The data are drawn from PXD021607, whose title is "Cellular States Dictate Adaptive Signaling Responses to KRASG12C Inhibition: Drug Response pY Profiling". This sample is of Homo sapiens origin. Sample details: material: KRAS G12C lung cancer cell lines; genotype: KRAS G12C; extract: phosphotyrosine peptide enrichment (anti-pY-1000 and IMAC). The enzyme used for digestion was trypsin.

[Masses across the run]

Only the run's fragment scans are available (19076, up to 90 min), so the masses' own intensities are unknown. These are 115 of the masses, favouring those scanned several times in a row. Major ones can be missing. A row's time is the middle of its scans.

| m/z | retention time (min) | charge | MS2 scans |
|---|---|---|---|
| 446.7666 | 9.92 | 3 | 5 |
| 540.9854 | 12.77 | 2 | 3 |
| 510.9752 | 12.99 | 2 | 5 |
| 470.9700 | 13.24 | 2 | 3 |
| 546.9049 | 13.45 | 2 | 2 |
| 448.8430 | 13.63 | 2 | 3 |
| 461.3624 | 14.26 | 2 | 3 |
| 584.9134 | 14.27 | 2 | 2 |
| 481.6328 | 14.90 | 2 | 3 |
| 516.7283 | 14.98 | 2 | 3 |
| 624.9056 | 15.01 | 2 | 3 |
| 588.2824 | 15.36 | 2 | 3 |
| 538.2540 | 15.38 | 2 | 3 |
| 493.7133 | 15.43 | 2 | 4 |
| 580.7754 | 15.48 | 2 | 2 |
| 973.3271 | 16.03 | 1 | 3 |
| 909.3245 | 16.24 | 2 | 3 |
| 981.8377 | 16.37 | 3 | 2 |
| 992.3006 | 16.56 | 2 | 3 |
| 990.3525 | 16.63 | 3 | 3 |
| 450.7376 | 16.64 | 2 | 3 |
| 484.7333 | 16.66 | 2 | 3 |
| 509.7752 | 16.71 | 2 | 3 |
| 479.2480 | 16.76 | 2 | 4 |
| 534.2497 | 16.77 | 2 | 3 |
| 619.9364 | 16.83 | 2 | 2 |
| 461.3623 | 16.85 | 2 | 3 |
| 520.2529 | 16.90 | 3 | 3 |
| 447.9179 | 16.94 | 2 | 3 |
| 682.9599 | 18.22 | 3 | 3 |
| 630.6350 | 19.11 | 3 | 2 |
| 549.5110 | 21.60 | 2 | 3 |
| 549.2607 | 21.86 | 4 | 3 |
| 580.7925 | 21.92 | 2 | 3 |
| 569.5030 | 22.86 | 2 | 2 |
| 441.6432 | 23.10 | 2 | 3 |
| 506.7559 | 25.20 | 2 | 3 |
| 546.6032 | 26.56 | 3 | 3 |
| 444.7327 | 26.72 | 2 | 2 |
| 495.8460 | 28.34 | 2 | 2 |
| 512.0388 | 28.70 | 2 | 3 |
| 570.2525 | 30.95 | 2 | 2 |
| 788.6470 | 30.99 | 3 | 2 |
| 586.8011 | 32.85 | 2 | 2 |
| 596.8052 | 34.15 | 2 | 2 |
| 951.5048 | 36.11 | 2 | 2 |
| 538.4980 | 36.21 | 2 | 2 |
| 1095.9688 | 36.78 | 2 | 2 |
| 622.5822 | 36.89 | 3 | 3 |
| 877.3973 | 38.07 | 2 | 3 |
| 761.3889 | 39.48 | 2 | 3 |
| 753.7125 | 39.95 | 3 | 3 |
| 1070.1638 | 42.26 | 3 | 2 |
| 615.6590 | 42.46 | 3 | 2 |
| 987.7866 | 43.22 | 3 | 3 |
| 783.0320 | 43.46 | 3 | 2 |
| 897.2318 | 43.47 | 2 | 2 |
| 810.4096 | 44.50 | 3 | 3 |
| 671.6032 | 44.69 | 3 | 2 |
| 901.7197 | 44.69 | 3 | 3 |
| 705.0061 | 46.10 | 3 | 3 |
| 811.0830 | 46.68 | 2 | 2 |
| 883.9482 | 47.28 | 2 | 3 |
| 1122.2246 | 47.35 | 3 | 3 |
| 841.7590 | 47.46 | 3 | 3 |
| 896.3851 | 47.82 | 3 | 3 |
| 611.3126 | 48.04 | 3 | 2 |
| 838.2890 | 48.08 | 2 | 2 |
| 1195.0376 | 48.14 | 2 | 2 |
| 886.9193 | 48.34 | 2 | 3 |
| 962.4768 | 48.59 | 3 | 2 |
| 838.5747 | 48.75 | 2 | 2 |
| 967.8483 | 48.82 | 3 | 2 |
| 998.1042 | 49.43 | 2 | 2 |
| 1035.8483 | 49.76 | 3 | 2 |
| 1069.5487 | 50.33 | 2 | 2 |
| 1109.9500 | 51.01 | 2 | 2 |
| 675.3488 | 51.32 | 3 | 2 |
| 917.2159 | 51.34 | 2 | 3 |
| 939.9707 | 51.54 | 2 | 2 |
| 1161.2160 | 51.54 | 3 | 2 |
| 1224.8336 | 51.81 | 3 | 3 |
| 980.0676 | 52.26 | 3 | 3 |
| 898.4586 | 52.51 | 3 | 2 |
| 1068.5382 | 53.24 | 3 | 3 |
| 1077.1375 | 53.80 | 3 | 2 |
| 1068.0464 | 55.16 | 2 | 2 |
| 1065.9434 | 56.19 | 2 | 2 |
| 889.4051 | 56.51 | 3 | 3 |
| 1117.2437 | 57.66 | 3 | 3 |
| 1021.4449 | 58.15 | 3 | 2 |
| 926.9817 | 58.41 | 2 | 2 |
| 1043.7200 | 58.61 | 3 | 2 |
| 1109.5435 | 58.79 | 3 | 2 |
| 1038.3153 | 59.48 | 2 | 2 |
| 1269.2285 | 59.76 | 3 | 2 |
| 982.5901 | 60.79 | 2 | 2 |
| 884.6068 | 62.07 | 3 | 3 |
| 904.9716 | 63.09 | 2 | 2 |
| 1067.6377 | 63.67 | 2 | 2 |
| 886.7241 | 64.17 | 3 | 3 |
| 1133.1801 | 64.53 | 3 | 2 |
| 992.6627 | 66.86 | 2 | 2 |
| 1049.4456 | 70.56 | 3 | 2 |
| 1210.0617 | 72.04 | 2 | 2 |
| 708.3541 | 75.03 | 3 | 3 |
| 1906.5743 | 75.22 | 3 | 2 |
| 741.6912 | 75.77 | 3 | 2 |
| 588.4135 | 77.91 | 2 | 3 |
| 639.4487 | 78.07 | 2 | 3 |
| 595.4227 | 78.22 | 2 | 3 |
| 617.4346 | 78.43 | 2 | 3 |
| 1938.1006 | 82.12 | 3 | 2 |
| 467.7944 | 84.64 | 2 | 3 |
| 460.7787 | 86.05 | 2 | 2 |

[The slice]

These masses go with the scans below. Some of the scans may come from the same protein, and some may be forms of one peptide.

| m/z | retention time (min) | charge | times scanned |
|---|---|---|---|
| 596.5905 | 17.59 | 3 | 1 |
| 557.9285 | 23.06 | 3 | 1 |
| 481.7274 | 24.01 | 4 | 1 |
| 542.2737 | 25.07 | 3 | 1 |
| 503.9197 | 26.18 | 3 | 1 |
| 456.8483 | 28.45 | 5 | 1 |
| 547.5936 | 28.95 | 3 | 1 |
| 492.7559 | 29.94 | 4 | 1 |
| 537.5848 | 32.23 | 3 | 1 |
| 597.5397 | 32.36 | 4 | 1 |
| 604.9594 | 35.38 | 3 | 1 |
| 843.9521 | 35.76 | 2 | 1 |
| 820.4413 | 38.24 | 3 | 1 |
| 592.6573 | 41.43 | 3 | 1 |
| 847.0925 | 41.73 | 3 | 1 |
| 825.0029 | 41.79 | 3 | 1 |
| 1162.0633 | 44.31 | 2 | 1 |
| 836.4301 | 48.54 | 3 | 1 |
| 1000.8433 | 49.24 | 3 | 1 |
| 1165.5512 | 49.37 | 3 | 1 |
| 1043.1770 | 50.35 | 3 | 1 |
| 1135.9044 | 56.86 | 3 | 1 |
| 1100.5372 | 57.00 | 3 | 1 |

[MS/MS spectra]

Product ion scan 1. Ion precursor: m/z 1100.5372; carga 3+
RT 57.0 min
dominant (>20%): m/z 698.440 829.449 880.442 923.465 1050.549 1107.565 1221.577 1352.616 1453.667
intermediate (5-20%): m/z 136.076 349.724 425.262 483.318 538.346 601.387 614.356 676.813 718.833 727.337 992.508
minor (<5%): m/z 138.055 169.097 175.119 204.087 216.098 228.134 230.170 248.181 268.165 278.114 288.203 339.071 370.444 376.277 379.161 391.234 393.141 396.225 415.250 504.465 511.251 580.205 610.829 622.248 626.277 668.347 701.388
Annotation: 175.119 y1 +R, 288.203 y2 +L, 425.262 y3 +H, 538.346 y4 +I, 880.442 y6 +Y(ph)V, 1050.549 y8 +GI, 1107.565 y9 +G, 610.829 y10^2 +L, 668.347 y11^2 +D, 923.465 y16^2, 483.318 b3 +(tmt)-GPV, 614.356 b4 +M, 701.388 b5 +S, 829.449 b6 +Q, 992.508 b7 +Y, 1221.577 b9 +DN, 1352.616 b10 +M, 1453.667 b11 +T, 169.097 internal-PA, 216.098 internal-SQ, 228.134 internal-VQ, 268.165 internal-PAV, 379.161 internal-SQY, 393.141 internal-YDN, 396.225 internal-PAVQ, 511.251 internal-PAVQD, 626.277 internal-PAVQDD, 136.076 Imm-Y, 230.170 whole tag
Suggested sequence: (tmt)-GPVMSQYDNMTPAVQDDLGGIY(ph)VIHLR at M+1, probability 0.99
Protein: Rho GTPase-activating protein 32 (ARHGAP32, A7KAX9)

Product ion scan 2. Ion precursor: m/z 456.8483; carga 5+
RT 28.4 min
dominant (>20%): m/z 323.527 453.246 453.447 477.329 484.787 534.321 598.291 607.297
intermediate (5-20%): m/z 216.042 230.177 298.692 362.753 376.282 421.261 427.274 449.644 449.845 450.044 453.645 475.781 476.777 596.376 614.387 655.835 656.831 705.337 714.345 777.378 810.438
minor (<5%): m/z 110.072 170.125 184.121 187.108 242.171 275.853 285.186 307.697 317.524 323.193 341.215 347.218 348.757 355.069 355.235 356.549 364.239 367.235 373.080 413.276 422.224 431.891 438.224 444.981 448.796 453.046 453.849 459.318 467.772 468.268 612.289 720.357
Annotation: 376.282 y1 +K(tmt), 477.329 y2 +T, 614.387 y3 +H, 307.697 y3^2, 364.239 y4^2 +L, 421.261 y5^2 +N, 607.297 y7^2 +Y(ph)E, 656.831 y8^2 +V, 438.224 y8^3, 714.345 y9^2 +D, 367.235 b1 +(tmt)-H, 184.121 b1^2, 362.753 b2^2 +K(tmt), 242.171 b2^3, 427.274 b3^2 +E, 285.186 b3^3, 484.787 b4^2 +D, 323.527 b4^3, 534.321 b5^2 +V, 356.549 b5^3, 655.835 b6^2 +Y(ph), 720.357 b7^2 +E, 777.378 b8^2 +N, 459.318 y2-H2O, 596.376 y3-H2O, 298.692 y3-H2O^2, 355.235 y4-H2O^2, 476.777 y6-H2O^2, 598.291 y7-H2O^2, 705.337 y9-H2O^2, 475.781 b4-H2O^2, 453.246 precursor-H2O^5, 453.447 precursor-NH3^5, 355.069 internal-Y(ph)E-H2O, 373.080 internal-Y(ph)E, 110.072 Imm-H, 216.042 Imm-Y(ph), 453.645 precursor-NH3^5 M+1, 453.849 precursor-NH3^5 M+2
Suggested sequence: (tmt)-HK(tmt)EDVY(ph)ENLHTK(tmt), probability 0.99
Protein: Tyrosine-protein phosphatase non-receptor type 6 (PTPN6, P29350)

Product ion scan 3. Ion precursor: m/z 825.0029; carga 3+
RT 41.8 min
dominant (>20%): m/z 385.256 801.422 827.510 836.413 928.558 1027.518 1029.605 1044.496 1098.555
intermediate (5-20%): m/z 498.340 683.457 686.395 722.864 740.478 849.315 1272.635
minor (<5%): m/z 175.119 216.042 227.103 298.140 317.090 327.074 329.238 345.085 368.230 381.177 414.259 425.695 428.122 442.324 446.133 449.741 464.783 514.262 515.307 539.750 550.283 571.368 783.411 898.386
Annotation: 329.238 b1 +(tmt)-V, 442.324 b2 +I, 571.368 b3 +E, 686.395 b4 +D, 801.422 b5 +D, 1027.518 b7 +PE, 1098.555 b8 +A, 783.411 b5-H2O, 227.103 internal-PE, 298.140 internal-PEA, 216.042 Imm-Y(ph)
Suggested sequence: (tmt)-VIEDDPEAVY(ph)T(ph)T(ph)T(ph)GGK(tmt), probability 0.75
Protein: Ephrin type-A receptor 7 (EPHA7, Q15375), if the peptide is right

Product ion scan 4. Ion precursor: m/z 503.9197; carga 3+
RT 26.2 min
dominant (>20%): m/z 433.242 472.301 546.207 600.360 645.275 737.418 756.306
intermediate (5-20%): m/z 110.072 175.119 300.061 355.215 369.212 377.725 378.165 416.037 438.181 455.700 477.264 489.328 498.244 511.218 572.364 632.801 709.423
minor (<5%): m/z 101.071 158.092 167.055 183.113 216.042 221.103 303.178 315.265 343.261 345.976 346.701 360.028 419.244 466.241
Annotation: 175.119 y1 +R, 303.178 y3 +GA, 546.207 y4 +Y(ph), 645.275 y5 +V, 455.700 y7^2 +HQ, 343.261 b1 +(tmt)-L, 472.301 b2 +E, 600.360 b3 +Q, 737.418 b4 +H, 369.212 b4^2, 433.242 b5^2 +Q, 632.801 b8^2 +VY(ph)G, 158.092 y1-NH3, 756.306 y6-NH3, 511.218 y8-NH3^2, 315.265 a1, 572.364 a3, 709.423 a4, 498.244 precursor-NH3^3, 101.071 Imm-Q, 110.072 Imm-H, 216.042 Imm-Y(ph)
Suggested sequence: (tmt)-LEQHQVY(ph)GAR, probability 0.99
Protein: Rho GTPase-activating protein 32 (ARHGAP32, A7KAX9)

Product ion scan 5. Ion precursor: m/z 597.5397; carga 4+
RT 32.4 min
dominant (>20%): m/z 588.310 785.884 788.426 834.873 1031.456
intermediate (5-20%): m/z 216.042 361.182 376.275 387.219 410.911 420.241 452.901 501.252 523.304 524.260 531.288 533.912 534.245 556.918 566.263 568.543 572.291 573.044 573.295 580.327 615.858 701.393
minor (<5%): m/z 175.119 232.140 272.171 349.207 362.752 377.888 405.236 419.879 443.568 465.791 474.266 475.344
Annotation: 175.119 y1 +R, 232.140 y2 +G, 361.182 y3 +E, 474.266 y4 +L, 531.288 y5 +G, 588.310 y6 +G, 701.393 y7 +L, 788.426 y8 +S, 1031.456 y9 +Y(ph), 362.752 b2^2 +(tmt)-HK(tmt), 572.291 b5^2 +S(ph)HD, 419.879 b6^3 +N, 452.901 b7^3 +V, 533.912 b8^3 +Y(ph), 465.791 b4-H3PO4^2, 523.304 b5-H3PO4^2, 580.327 b6-H3PO4^2, 834.873 b9-H2O^2, 573.044 precursor-H3PO4^4, 216.042 Imm-Y(ph), 534.245 b8^3 M+1, 573.295 precursor-H3PO4^4 M+1
Suggested sequence: (tmt)-HK(tmt)S(ph)HDNVY(ph)SLGGLEGR, probability 0.98
Protein: Pleckstrin homology-like domain family B member 2 (PHLDB2, Q86SQ0)

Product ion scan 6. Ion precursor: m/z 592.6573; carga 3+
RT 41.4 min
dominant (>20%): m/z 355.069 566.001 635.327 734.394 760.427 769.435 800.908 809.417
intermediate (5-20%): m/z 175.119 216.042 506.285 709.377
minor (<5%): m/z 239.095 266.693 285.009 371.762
Annotation: 175.119 y1 +R, 266.693 y2^2 +K(tmt), 371.762 y4^2 +PI, 709.377 y9^2, 506.285 b2 +(tmt)-EF, 635.327 b3 +E, 734.394 b4 +V, 216.042 Imm-Y(ph)
Suggested sequence: (tmt)-EFEVY(ph)GPIK(tmt)R, probability 0.99
Protein: U1 small nuclear ribonucleoprotein 70 kDa (SNRNP70, P08621)

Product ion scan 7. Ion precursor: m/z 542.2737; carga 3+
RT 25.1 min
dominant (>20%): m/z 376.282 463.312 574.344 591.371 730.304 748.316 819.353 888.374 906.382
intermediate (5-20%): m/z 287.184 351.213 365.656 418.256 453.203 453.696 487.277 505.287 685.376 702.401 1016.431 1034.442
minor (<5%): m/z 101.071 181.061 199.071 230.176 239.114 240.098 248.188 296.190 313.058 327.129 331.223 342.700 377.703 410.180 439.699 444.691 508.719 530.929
Annotation: 376.282 y1 +K(tmt), 463.312 y2 +S, 591.371 y3 +Q, 296.190 y3^2, 331.223 b1 +(tmt)-T, 418.256 b2 +S, 505.287 b3 +S, 748.316 b4 +Y(ph), 819.353 b5 +A, 906.382 b6 +S, 1034.442 b7 +Q, 574.344 y3-NH3, 287.184 y3-H2O^2, 702.401 y4-NH3, 351.213 y4-H2O^2, 487.277 b3-H2O, 730.304 b4-H2O, 888.374 b6-H2O, 1016.431 b7-H2O, 101.071 Imm-Q
Suggested sequence: (tmt)-TSSY(ph)ASQQSK(tmt), probability 0.99
Protein: EEIG family member 2 (EEIG2, Q5T8I3)

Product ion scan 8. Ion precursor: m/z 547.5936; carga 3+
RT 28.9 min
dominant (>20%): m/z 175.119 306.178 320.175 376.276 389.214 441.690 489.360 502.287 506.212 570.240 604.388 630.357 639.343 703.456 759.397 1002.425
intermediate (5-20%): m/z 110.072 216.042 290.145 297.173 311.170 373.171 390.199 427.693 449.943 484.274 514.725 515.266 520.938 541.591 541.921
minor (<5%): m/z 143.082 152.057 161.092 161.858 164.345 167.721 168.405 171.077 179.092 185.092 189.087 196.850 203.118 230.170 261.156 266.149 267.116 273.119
Annotation: 175.119 y1 +R, 290.145 y2 +D, 389.214 y3 +V, 630.357 y5 +QL, 759.397 y6 +E, 1002.425 y7 +Y(ph), 502.287 b3 +(tmt)-QGS, 639.343 b4 +H, 320.175 b4^2, 441.690 b5^2 +Y(ph), 506.212 b6^2 +E, 570.240 b7^2 +Q, 273.119 y2-NH3, 484.274 b3-H2O, 311.170 b4-H2O^2, 541.591 precursor-H2O^3, 541.921 precursor-NH3^3, 110.072 Imm-H, 216.042 Imm-Y(ph), 230.170 whole tag
Suggested sequence: (tmt)-QGSHY(ph)EQLVDR, probability 0.99
Protein: Filaggrin (FLG, P20930), a common contaminant

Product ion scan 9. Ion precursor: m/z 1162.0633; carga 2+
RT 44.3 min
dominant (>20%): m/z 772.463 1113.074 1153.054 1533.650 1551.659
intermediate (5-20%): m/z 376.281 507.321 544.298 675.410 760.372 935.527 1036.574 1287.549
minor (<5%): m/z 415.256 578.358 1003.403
Annotation: 376.281 y1 +K(tmt), 507.321 y2 +M, 578.358 y3 +A, 675.410 y4 +P, 772.463 y5 +P, 935.527 y6 +Y, 1036.574 y7 +T, 415.256 b2 +(tmt)-GQ, 544.298 b3 +E, 760.372 b5 +SE, 1003.403 b6 +Y(ph), 1287.549 b9 +GNI, 1551.659 b11 +TY, 1533.650 b11-H2O, 1113.074 precursor-H3PO4^2, 1153.054 precursor-H2O^2
Suggested sequence: (tmt)-GQESEY(ph)GNITYPPAMK(tmt), probability 0.99
Protein: Tyrosine-protein phosphatase non-receptor type 6 (PTPN6, P29350)

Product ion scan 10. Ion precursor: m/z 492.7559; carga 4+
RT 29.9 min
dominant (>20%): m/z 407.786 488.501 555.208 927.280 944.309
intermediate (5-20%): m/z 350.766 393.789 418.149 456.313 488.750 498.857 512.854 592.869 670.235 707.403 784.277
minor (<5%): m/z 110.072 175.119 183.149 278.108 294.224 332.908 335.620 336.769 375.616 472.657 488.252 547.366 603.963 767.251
Annotation: 175.119 y1 +R, 418.149 y2 +Y(ph), 555.208 y3 +H, 278.108 y3^2, 670.235 y4 +D, 335.620 y4^2, 784.277 y5 +N, 944.309 y6 +C(cam), 472.657 y6^2, 407.786 b3^2 +(tmt)-K(tmt)IN, 456.313 b4^2 +P, 512.854 b5^2 +I, 592.869 b6^2 +C(cam), 707.403 b8^2 +ND, 767.251 y5-NH3, 927.280 y6-NH3, 488.252 precursor-H2O^4, 488.501 precursor-NH3^4, 110.072 Imm-H, 488.750 precursor-NH3^4 M+1
Suggested sequence: (tmt)-K(tmt)INPIC(cam)NDHY(ph)R, probability 0.99
Protein: Lymphokine-activated killer T-cell-originated protein kinase (PBK, Q96KB5)

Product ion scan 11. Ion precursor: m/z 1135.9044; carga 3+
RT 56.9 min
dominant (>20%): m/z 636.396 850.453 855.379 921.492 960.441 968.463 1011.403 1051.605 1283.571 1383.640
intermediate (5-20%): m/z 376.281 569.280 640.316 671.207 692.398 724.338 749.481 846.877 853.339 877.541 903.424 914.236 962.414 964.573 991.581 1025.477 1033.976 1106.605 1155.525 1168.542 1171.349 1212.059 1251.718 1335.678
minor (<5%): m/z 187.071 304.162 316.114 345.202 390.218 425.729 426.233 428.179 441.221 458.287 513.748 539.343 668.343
Annotation: 376.281 y1 +K(tmt), 539.343 y2 +Y, 636.396 y3 +P, 749.481 y4 +L, 877.541 y6 +GA, 964.573 y7 +S, 1051.605 y8 +S, 1251.718 y10 +SL, 345.202 b1 +(tmt)-D, 458.287 b2 +L, 692.398 b4 +PH, 390.218 b5^2 +S, 991.581 b7 +VI, 1106.605 b8 +D, 1335.678 b10 +ND, 668.343 b10^2, 846.877 b12^2 +NY(ph), 903.424 b13^2 +L, 960.441 b14^2 +N, 1033.976 b15^2 +F, 1025.477 b15-NH3^2, 1168.542 b18-H2O^2, 1212.059 b19-H2O^2
Suggested sequence: (tmt)-DLPHSVIDNDNY(ph)LNFSSLSSGALPYK(tmt) at M+1, probability 0.99
Protein: Pleckstrin homology-like domain family B member 2 (PHLDB2, Q86SQ0)

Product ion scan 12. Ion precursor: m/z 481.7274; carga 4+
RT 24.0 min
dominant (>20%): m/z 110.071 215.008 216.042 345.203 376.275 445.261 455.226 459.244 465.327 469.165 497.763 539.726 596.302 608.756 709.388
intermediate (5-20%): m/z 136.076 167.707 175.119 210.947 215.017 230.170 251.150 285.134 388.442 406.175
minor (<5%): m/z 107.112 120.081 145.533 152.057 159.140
Annotation: 175.119 y1 +R, 445.261 y3 +RN, 539.726 y7^2, 345.203 b1 +(tmt)-D, 459.244 b2 +N, 596.302 b3 +H, 709.388 b4 +L, 251.150 internal-HL, 285.134 internal-HF, 110.071 Imm-H, 120.081 Imm-F, 136.076 Imm-Y, 216.042 Imm-Y(ph), 230.170 whole tag
Suggested sequence: (tmt)-DNHLHFY(ph)QDRNR, probability 0.99
Protein: Actin filament-associated protein 1-like 2 (AFAP1L2, Q8N4X5)

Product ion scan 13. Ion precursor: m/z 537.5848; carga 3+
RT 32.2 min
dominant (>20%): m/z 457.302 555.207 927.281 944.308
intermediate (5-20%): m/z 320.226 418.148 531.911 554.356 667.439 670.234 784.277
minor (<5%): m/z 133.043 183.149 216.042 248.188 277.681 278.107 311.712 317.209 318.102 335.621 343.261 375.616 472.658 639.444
Against scan 10, this peptide measures about 357.26 Da lighter. Recurring here: that scan's y2, y3, y3^2, y4, y4^2, y5, y6 and y6^2.
Annotation: 418.148 y2 +Y(ph)R, 555.207 y3 +H, 278.107 y3^2, 670.234 y4 +D, 335.621 y4^2, 784.277 y5 +N, 944.308 y6 +C(cam), 472.658 y6^2, 457.302 b2 +(tmt)-IN, 554.356 b3 +P, 667.439 b4 +I, 927.281 y6-NH3, 639.444 a4, 531.911 precursor-NH3^3, 133.043 Imm-C(cam), 216.042 Imm-Y(ph)
Suggested sequence: (tmt)-INPIC(cam)NDHY(ph)R, probability 0.99
Protein: Lymphokine-activated killer T-cell-originated protein kinase (PBK, Q96KB5)

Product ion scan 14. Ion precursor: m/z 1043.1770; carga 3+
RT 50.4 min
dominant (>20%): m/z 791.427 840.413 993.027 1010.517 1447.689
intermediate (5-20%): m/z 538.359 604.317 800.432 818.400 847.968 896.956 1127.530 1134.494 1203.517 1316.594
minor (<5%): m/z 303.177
Annotation: 303.177 y2 +QR, 818.400 y7, 840.413 y12^2, 896.956 y13^2 +L, 604.317 b4, 1134.494 b8, 1447.689 b11 +SIL, 1127.530 y10-H3PO4, 791.427 y12-H3PO4^2, 847.968 y13-H3PO4^2, 1203.517 b9-H2O, 1316.594 b10-H2O, 993.027 b14-H3PO4^2
Suggested sequence: (tmt)-ASSESSY(ph)LSILPK(tmt)T(ph)PEGISEEQR at M+1, probability 0.85
Protein: Pleckstrin homology-like domain family B member 2 (PHLDB2, Q86SQ0)

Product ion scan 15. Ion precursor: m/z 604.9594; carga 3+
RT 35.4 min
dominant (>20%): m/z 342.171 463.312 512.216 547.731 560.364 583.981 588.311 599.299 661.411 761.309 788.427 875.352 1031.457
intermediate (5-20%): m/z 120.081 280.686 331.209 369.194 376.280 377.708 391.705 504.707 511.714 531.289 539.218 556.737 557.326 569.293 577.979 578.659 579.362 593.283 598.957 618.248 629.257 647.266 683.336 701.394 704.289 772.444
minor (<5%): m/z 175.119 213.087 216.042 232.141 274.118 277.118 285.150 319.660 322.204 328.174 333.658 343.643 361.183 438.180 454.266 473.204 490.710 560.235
Against scan 5, the neutral mass is about 574.27 Da lighter. Shared peaks include that scan's y1, y2, y3, y5, y6, y7, y8 and y9. Shifted by that mass, divided by the ion's charge: scan 5's b5^2 to 285.150 (b3^2 here).
Annotation: 175.119 y1 +R, 232.141 y2 +G, 361.183 y3 +E, 531.289 y5 +GL, 588.311 y6 +G, 701.394 y7 +L, 788.427 y8 +S, 1031.457 y9 +Y(ph), 454.266 b2 +(tmt)-SH, 569.293 b3 +D, 285.150 b3^2, 683.336 b4 +N, 342.171 b4^2, 391.705 b5^2 +V, 556.737 b7^2 +Y(ph)S, 333.658 b4-NH3^2, 504.707 b6-NH3^2, 547.731 b7-H2O^2, 598.957 precursor-H2O^3, 216.042 Imm-Y(ph)
Suggested sequence: (tmt)-SHDNVY(ph)SLGGLEGR, probability 0.90
Protein: Pleckstrin homology-like domain family B member 2 (PHLDB2, Q86SQ0)

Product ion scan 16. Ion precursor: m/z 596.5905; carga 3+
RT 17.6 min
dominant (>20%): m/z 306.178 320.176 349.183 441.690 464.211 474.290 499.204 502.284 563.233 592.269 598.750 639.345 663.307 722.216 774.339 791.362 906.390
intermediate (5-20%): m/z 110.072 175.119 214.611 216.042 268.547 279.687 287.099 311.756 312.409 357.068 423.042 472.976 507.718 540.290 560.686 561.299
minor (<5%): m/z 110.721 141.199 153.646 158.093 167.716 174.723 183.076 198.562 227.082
Annotation: 175.119 y1 +R, 349.183 y3 +SS, 464.211 y4 +D, 592.269 y5 +Q, 663.307 y6 +A, 791.362 y7 +Q, 906.390 y8 +D, 502.284 b3 +(tmt)-QGS, 639.345 b4 +H, 320.176 b4^2, 441.690 b5^2 +Y(ph), 499.204 b6^2 +D, 563.233 b7^2 +Q, 598.750 b8^2 +A, 158.093 y1-NH3, 774.339 y7-NH3, 474.290 a3, 110.072 Imm-H, 216.042 Imm-Y(ph)
Suggested sequence: (tmt)-QGSHY(ph)DQAQDSSR, probability 0.99
Protein: Filaggrin (FLG, P20930), a common contaminant

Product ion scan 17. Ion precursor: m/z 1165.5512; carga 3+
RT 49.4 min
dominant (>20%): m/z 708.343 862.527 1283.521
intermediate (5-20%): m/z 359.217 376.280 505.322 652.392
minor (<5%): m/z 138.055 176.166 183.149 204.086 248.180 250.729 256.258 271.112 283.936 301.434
Annotation: 376.280 y1 +K(tmt), 505.322 y2 +E, 652.392 y3 +F, 862.527 y5 +PL, 359.217 b1 +(tmt)-E, 708.343 b4 +GYE, 1283.521 b10
Suggested sequence: (tmt)-EGYESSGNDDYRGSY(ph)NTVLSQPLFEK(tmt) at M+1, probability 0.30 / (tmt)-EGYESSGNDDYRGSYNTVLS(ph)QPLFEK(tmt) at M+1, probability 0.15 / (tmt)-EGYESSGNDDY(ph)RGSYNTVLSQPLFEK(tmt) at M+1, probability 0.10 / (tmt)-EGYESSGNDDYRGSYNT(ph)VLSQPLFEK(tmt) at M+1, probability 0.10
Protein: Protein FAM171A1 (FAM171A1, Q5VUB5), if the peptide is right

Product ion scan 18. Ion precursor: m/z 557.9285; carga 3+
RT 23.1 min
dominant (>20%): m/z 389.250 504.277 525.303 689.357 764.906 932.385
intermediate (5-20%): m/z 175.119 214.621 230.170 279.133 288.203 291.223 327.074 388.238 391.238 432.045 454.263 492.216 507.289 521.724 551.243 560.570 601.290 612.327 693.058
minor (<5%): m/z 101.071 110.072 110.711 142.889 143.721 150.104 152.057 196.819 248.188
Annotation: 175.119 y1 +R, 288.203 y2 +I, 389.250 y3 +T, 504.277 y4 +D, 689.357 y6 +GQ, 932.385 y7 +Y(ph), 454.263 b2 +(tmt)-HS, 525.303 b3 +A, 612.327 b4 +S, 492.216 b6^2 +QY(ph), 521.724 y8-H2O^2, 507.289 b3-H2O, 101.071 Imm-Q, 110.072 Imm-H, 230.170 whole tag
Suggested sequence: (tmt)-HSASQY(ph)GQDTIR, probability 0.99
Protein: Filaggrin (FLG, P20930), a common contaminant

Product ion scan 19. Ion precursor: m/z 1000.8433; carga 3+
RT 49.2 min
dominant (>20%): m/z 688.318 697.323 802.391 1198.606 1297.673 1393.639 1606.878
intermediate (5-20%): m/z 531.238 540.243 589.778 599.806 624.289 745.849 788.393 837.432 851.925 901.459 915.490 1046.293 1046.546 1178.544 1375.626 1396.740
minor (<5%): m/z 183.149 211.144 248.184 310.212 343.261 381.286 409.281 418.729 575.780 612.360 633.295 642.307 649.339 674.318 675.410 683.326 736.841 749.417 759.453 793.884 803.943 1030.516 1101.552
Annotation: 915.490 y7, 1030.516 y8 +D, 1101.552 y9 +A, 1198.606 y10 +P, 599.806 y10^2, 1297.673 y11 +V, 649.339 y11^2, 1396.740 y12 +V, 1606.878 y14 +PL, 803.943 y14^2, 612.360 b4, 749.417 b5 +H, 418.729 b6^2 +S, 540.243 b7^2 +Y(ph), 1178.544 b8 +V, 589.778 b8^2, 633.295 b9^2 +S, 1393.639 b10 +Q, 697.323 b10^2, 745.849 b11^2 +P, 802.391 b12^2 +L, 851.925 b13^2 +V, 901.459 b14^2 +V, 531.238 b7-H2O^2, 624.289 b9-H2O^2, 1375.626 b10-H2O, 688.318 b10-H2O^2, 736.841 b11-H2O^2, 793.884 b12-NH3^2, 183.149 internal-PL-CO, 211.144 internal-PL, 310.212 internal-PLV, 409.281 internal-PLVV
Suggested sequence: (tmt)-LPGDHSY(ph)VSQPLVVPADQQLEIER at M+1, probability 0.99
Protein: Protein FAM171A1 (FAM171A1, Q5VUB5)

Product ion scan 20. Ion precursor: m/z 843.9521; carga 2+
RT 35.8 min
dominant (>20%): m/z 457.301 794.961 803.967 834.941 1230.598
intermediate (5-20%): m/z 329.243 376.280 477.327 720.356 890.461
Annotation: 376.280 y1 +K(tmt), 477.327 y2 +T, 720.356 y3 +Y(ph), 890.461 y5 +AV, 1230.598 y8 +PNE, 329.243 b1 +(tmt)-V, 457.301 b2 +Q, 794.961 precursor-H3PO4^2, 834.941 precursor-H2O^2
Suggested sequence: (tmt)-VQPNEAVY(ph)TK(tmt), probability 0.99
Protein: Glucose-6-phosphate 1-dehydrogenase (G6PD, P11413)

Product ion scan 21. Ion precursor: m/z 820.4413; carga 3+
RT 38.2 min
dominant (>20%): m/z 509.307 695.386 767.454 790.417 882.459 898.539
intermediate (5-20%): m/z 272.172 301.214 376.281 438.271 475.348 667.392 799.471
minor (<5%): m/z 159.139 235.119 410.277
Annotation: 376.281 y1 +K(tmt), 475.348 y2 +V, 767.454 y4 +YE, 790.417 y8^2, 882.459 y10^2 +PS, 438.271 b2 +(tmt)-AH, 509.307 b3 +A, 695.386 b4 +W, 410.277 a2, 667.392 a4
Suggested sequence: (tmt)-AHAWPSPY(ph)K(tmt)DYEVK(tmt) at M+1, probability 0.85
Protein: Retinoic acid-induced protein 3 (GPRC5A, Q8NFJ5)

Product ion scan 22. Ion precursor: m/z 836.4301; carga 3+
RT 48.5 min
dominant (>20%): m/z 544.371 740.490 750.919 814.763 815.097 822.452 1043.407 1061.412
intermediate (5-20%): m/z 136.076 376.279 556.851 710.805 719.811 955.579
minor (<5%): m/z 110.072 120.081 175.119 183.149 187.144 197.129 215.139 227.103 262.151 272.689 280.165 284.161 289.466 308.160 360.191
Annotation: 376.279 y1 +K(tmt), 544.371 y3 +PA, 272.689 y3^2, 740.490 y5 +PV, 955.579 y7 +SQ, 1061.412 b8, 1043.407 b8-H2O, 187.144 internal-LT-CO, 197.129 internal-PV, 215.139 internal-LT, 136.076 Imm-Y
Suggested sequence: (tmt)-ANGDY(ph)SGSYLTLSQPVPAK(tmt) at M+1, probability 0.90
Protein: Pleckstrin homology-like domain family B member 2 (PHLDB2, Q86SQ0)

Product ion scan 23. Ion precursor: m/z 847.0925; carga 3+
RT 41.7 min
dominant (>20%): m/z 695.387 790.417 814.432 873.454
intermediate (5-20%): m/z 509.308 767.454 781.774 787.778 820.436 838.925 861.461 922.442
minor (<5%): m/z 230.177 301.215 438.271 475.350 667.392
Annotation: 475.350 y2 +VK(tmt), 767.454 y4 +YE, 790.417 y8^2, 922.442 y10^2 +PS(ph), 301.215 b1 +(tmt)-A, 438.271 b2 +H, 509.308 b3 +A, 695.387 b4 +W, 873.454 y10-H3PO4^2, 861.461 b6-H3PO4, 667.392 a4
Suggested sequence: (tmt)-AHAWPS(ph)PY(ph)K(tmt)DYEVK(tmt) at M+1, probability 0.85
Protein: Retinoic acid-induced protein 3 (GPRC5A, Q8NFJ5)

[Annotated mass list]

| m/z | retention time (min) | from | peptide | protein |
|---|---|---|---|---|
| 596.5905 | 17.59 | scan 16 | (tmt)-QGSHY(ph)DQAQDSSR | FLG, a contaminant |
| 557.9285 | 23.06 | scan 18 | (tmt)-HSASQY(ph)GQDTIR | FLG, a contaminant |
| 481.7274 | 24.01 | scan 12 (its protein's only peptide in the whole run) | (tmt)-DNHLHFY(ph)QDRNR | AFAP1L2 (rests on one peptide) |
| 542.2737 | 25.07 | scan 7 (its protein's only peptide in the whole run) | (tmt)-TSSY(ph)ASQQSK(tmt) | EEIG2 (rests on one peptide) |
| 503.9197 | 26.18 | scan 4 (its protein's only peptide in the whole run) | (tmt)-LEQHQVY(ph)GAR | ARHGAP32 (rests on one peptide) |
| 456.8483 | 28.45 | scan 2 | (tmt)-HK(tmt)EDVY(ph)ENLHTK(tmt) | PTPN6 |
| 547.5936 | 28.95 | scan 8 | (tmt)-QGSHY(ph)EQLVDR | FLG, a contaminant |
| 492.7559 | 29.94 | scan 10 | (tmt)-K(tmt)INPIC(cam)NDHY(ph)R | PBK |
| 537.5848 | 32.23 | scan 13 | (tmt)-INPIC(cam)NDHY(ph)R | PBK |
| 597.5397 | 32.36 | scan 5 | (tmt)-HK(tmt)S(ph)HDNVY(ph)SLGGLEGR | PHLDB2 |
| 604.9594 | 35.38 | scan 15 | (tmt)-SHDNVY(ph)SLGGLEGR | PHLDB2 |
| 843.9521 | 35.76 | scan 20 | (tmt)-VQPNEAVY(ph)TK(tmt) | G6PD |
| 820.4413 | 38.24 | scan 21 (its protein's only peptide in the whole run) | (tmt)-AHAWPSPY(ph)K(tmt)DYEVK(tmt) at M+1 | GPRC5A (rests on one peptide) |
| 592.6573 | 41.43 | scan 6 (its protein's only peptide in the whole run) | (tmt)-EFEVY(ph)GPIK(tmt)R | SNRNP70 (rests on one peptide) |
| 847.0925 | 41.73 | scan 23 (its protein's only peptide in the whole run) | (tmt)-AHAWPS(ph)PY(ph)K(tmt)DYEVK(tmt) at M+1 | GPRC5A (rests on one peptide) |
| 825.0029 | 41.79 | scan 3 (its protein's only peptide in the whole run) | (tmt)-VIEDDPEAVY(ph)T(ph)T(ph)T(ph)GGK(tmt) (uncertain) | EPHA7, if the peptide is right (rests on one peptide) |
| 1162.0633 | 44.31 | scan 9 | (tmt)-GQESEY(ph)GNITYPPAMK(tmt) | PTPN6 |
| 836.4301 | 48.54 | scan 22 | (tmt)-ANGDY(ph)SGSYLTLSQPVPAK(tmt) at M+1 | PHLDB2 |
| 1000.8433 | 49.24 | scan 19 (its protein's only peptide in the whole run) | (tmt)-LPGDHSY(ph)VSQPLVVPADQQLEIER at M+1 | FAM171A1 (rests on one peptide) |
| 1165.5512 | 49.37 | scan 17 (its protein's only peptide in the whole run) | (tmt)-EGYESSGNDDYRGSY(ph)NTVLSQPLFEK(tmt) at M+1 (only a guess) | FAM171A1, if the peptide is right (rests on one peptide) |
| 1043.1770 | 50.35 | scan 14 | (tmt)-ASSESSY(ph)LSILPK(tmt)T(ph)PEGISEEQR at M+1 | PHLDB2 |
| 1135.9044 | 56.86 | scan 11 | (tmt)-DLPHSVIDNDNY(ph)LNFSSLSSGALPYK(tmt) at M+1 | PHLDB2 |
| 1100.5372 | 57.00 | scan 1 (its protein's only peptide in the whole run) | (tmt)-GPVMSQYDNMTPAVQDDLGGIY(ph)VIHLR at M+1 | ARHGAP32 (rests on one peptide) |

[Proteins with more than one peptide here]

- Scans 1 and 4: 2 peptides of Rho GTPase-activating protein 32 (ARHGAP32, A7KAX9). These scans cover residues 1514-1523 and 1767-1793 of its 2087 residues.
- Scans 2 and 9: 2 peptides of Tyrosine-protein phosphatase non-receptor type 6 (PTPN6, P29350). These scans cover residues 531-546 and 559-570 of its 595 residues.
- Scans 5, 11, 14, 15 and 22: 5 peptides of Pleckstrin homology-like domain family B member 2 (PHLDB2, Q86SQ0). These scans cover residues 51-69, 155-170, 290-315 and 561-583 of its 1253 residues.
- Scans 8, 16 and 18: 3 peptides of Filaggrin (FLG, P20930), a common contaminant. These scans cover residues 2115-2127, 2474-2484 and 3100-3111 of its 4061 residues.
- Scans 10 and 13: 2 peptides of Lymphokine-activated killer T-cell-originated protein kinase (PBK, Q96KB5). These scans cover residues 65-75 of its 322 residues.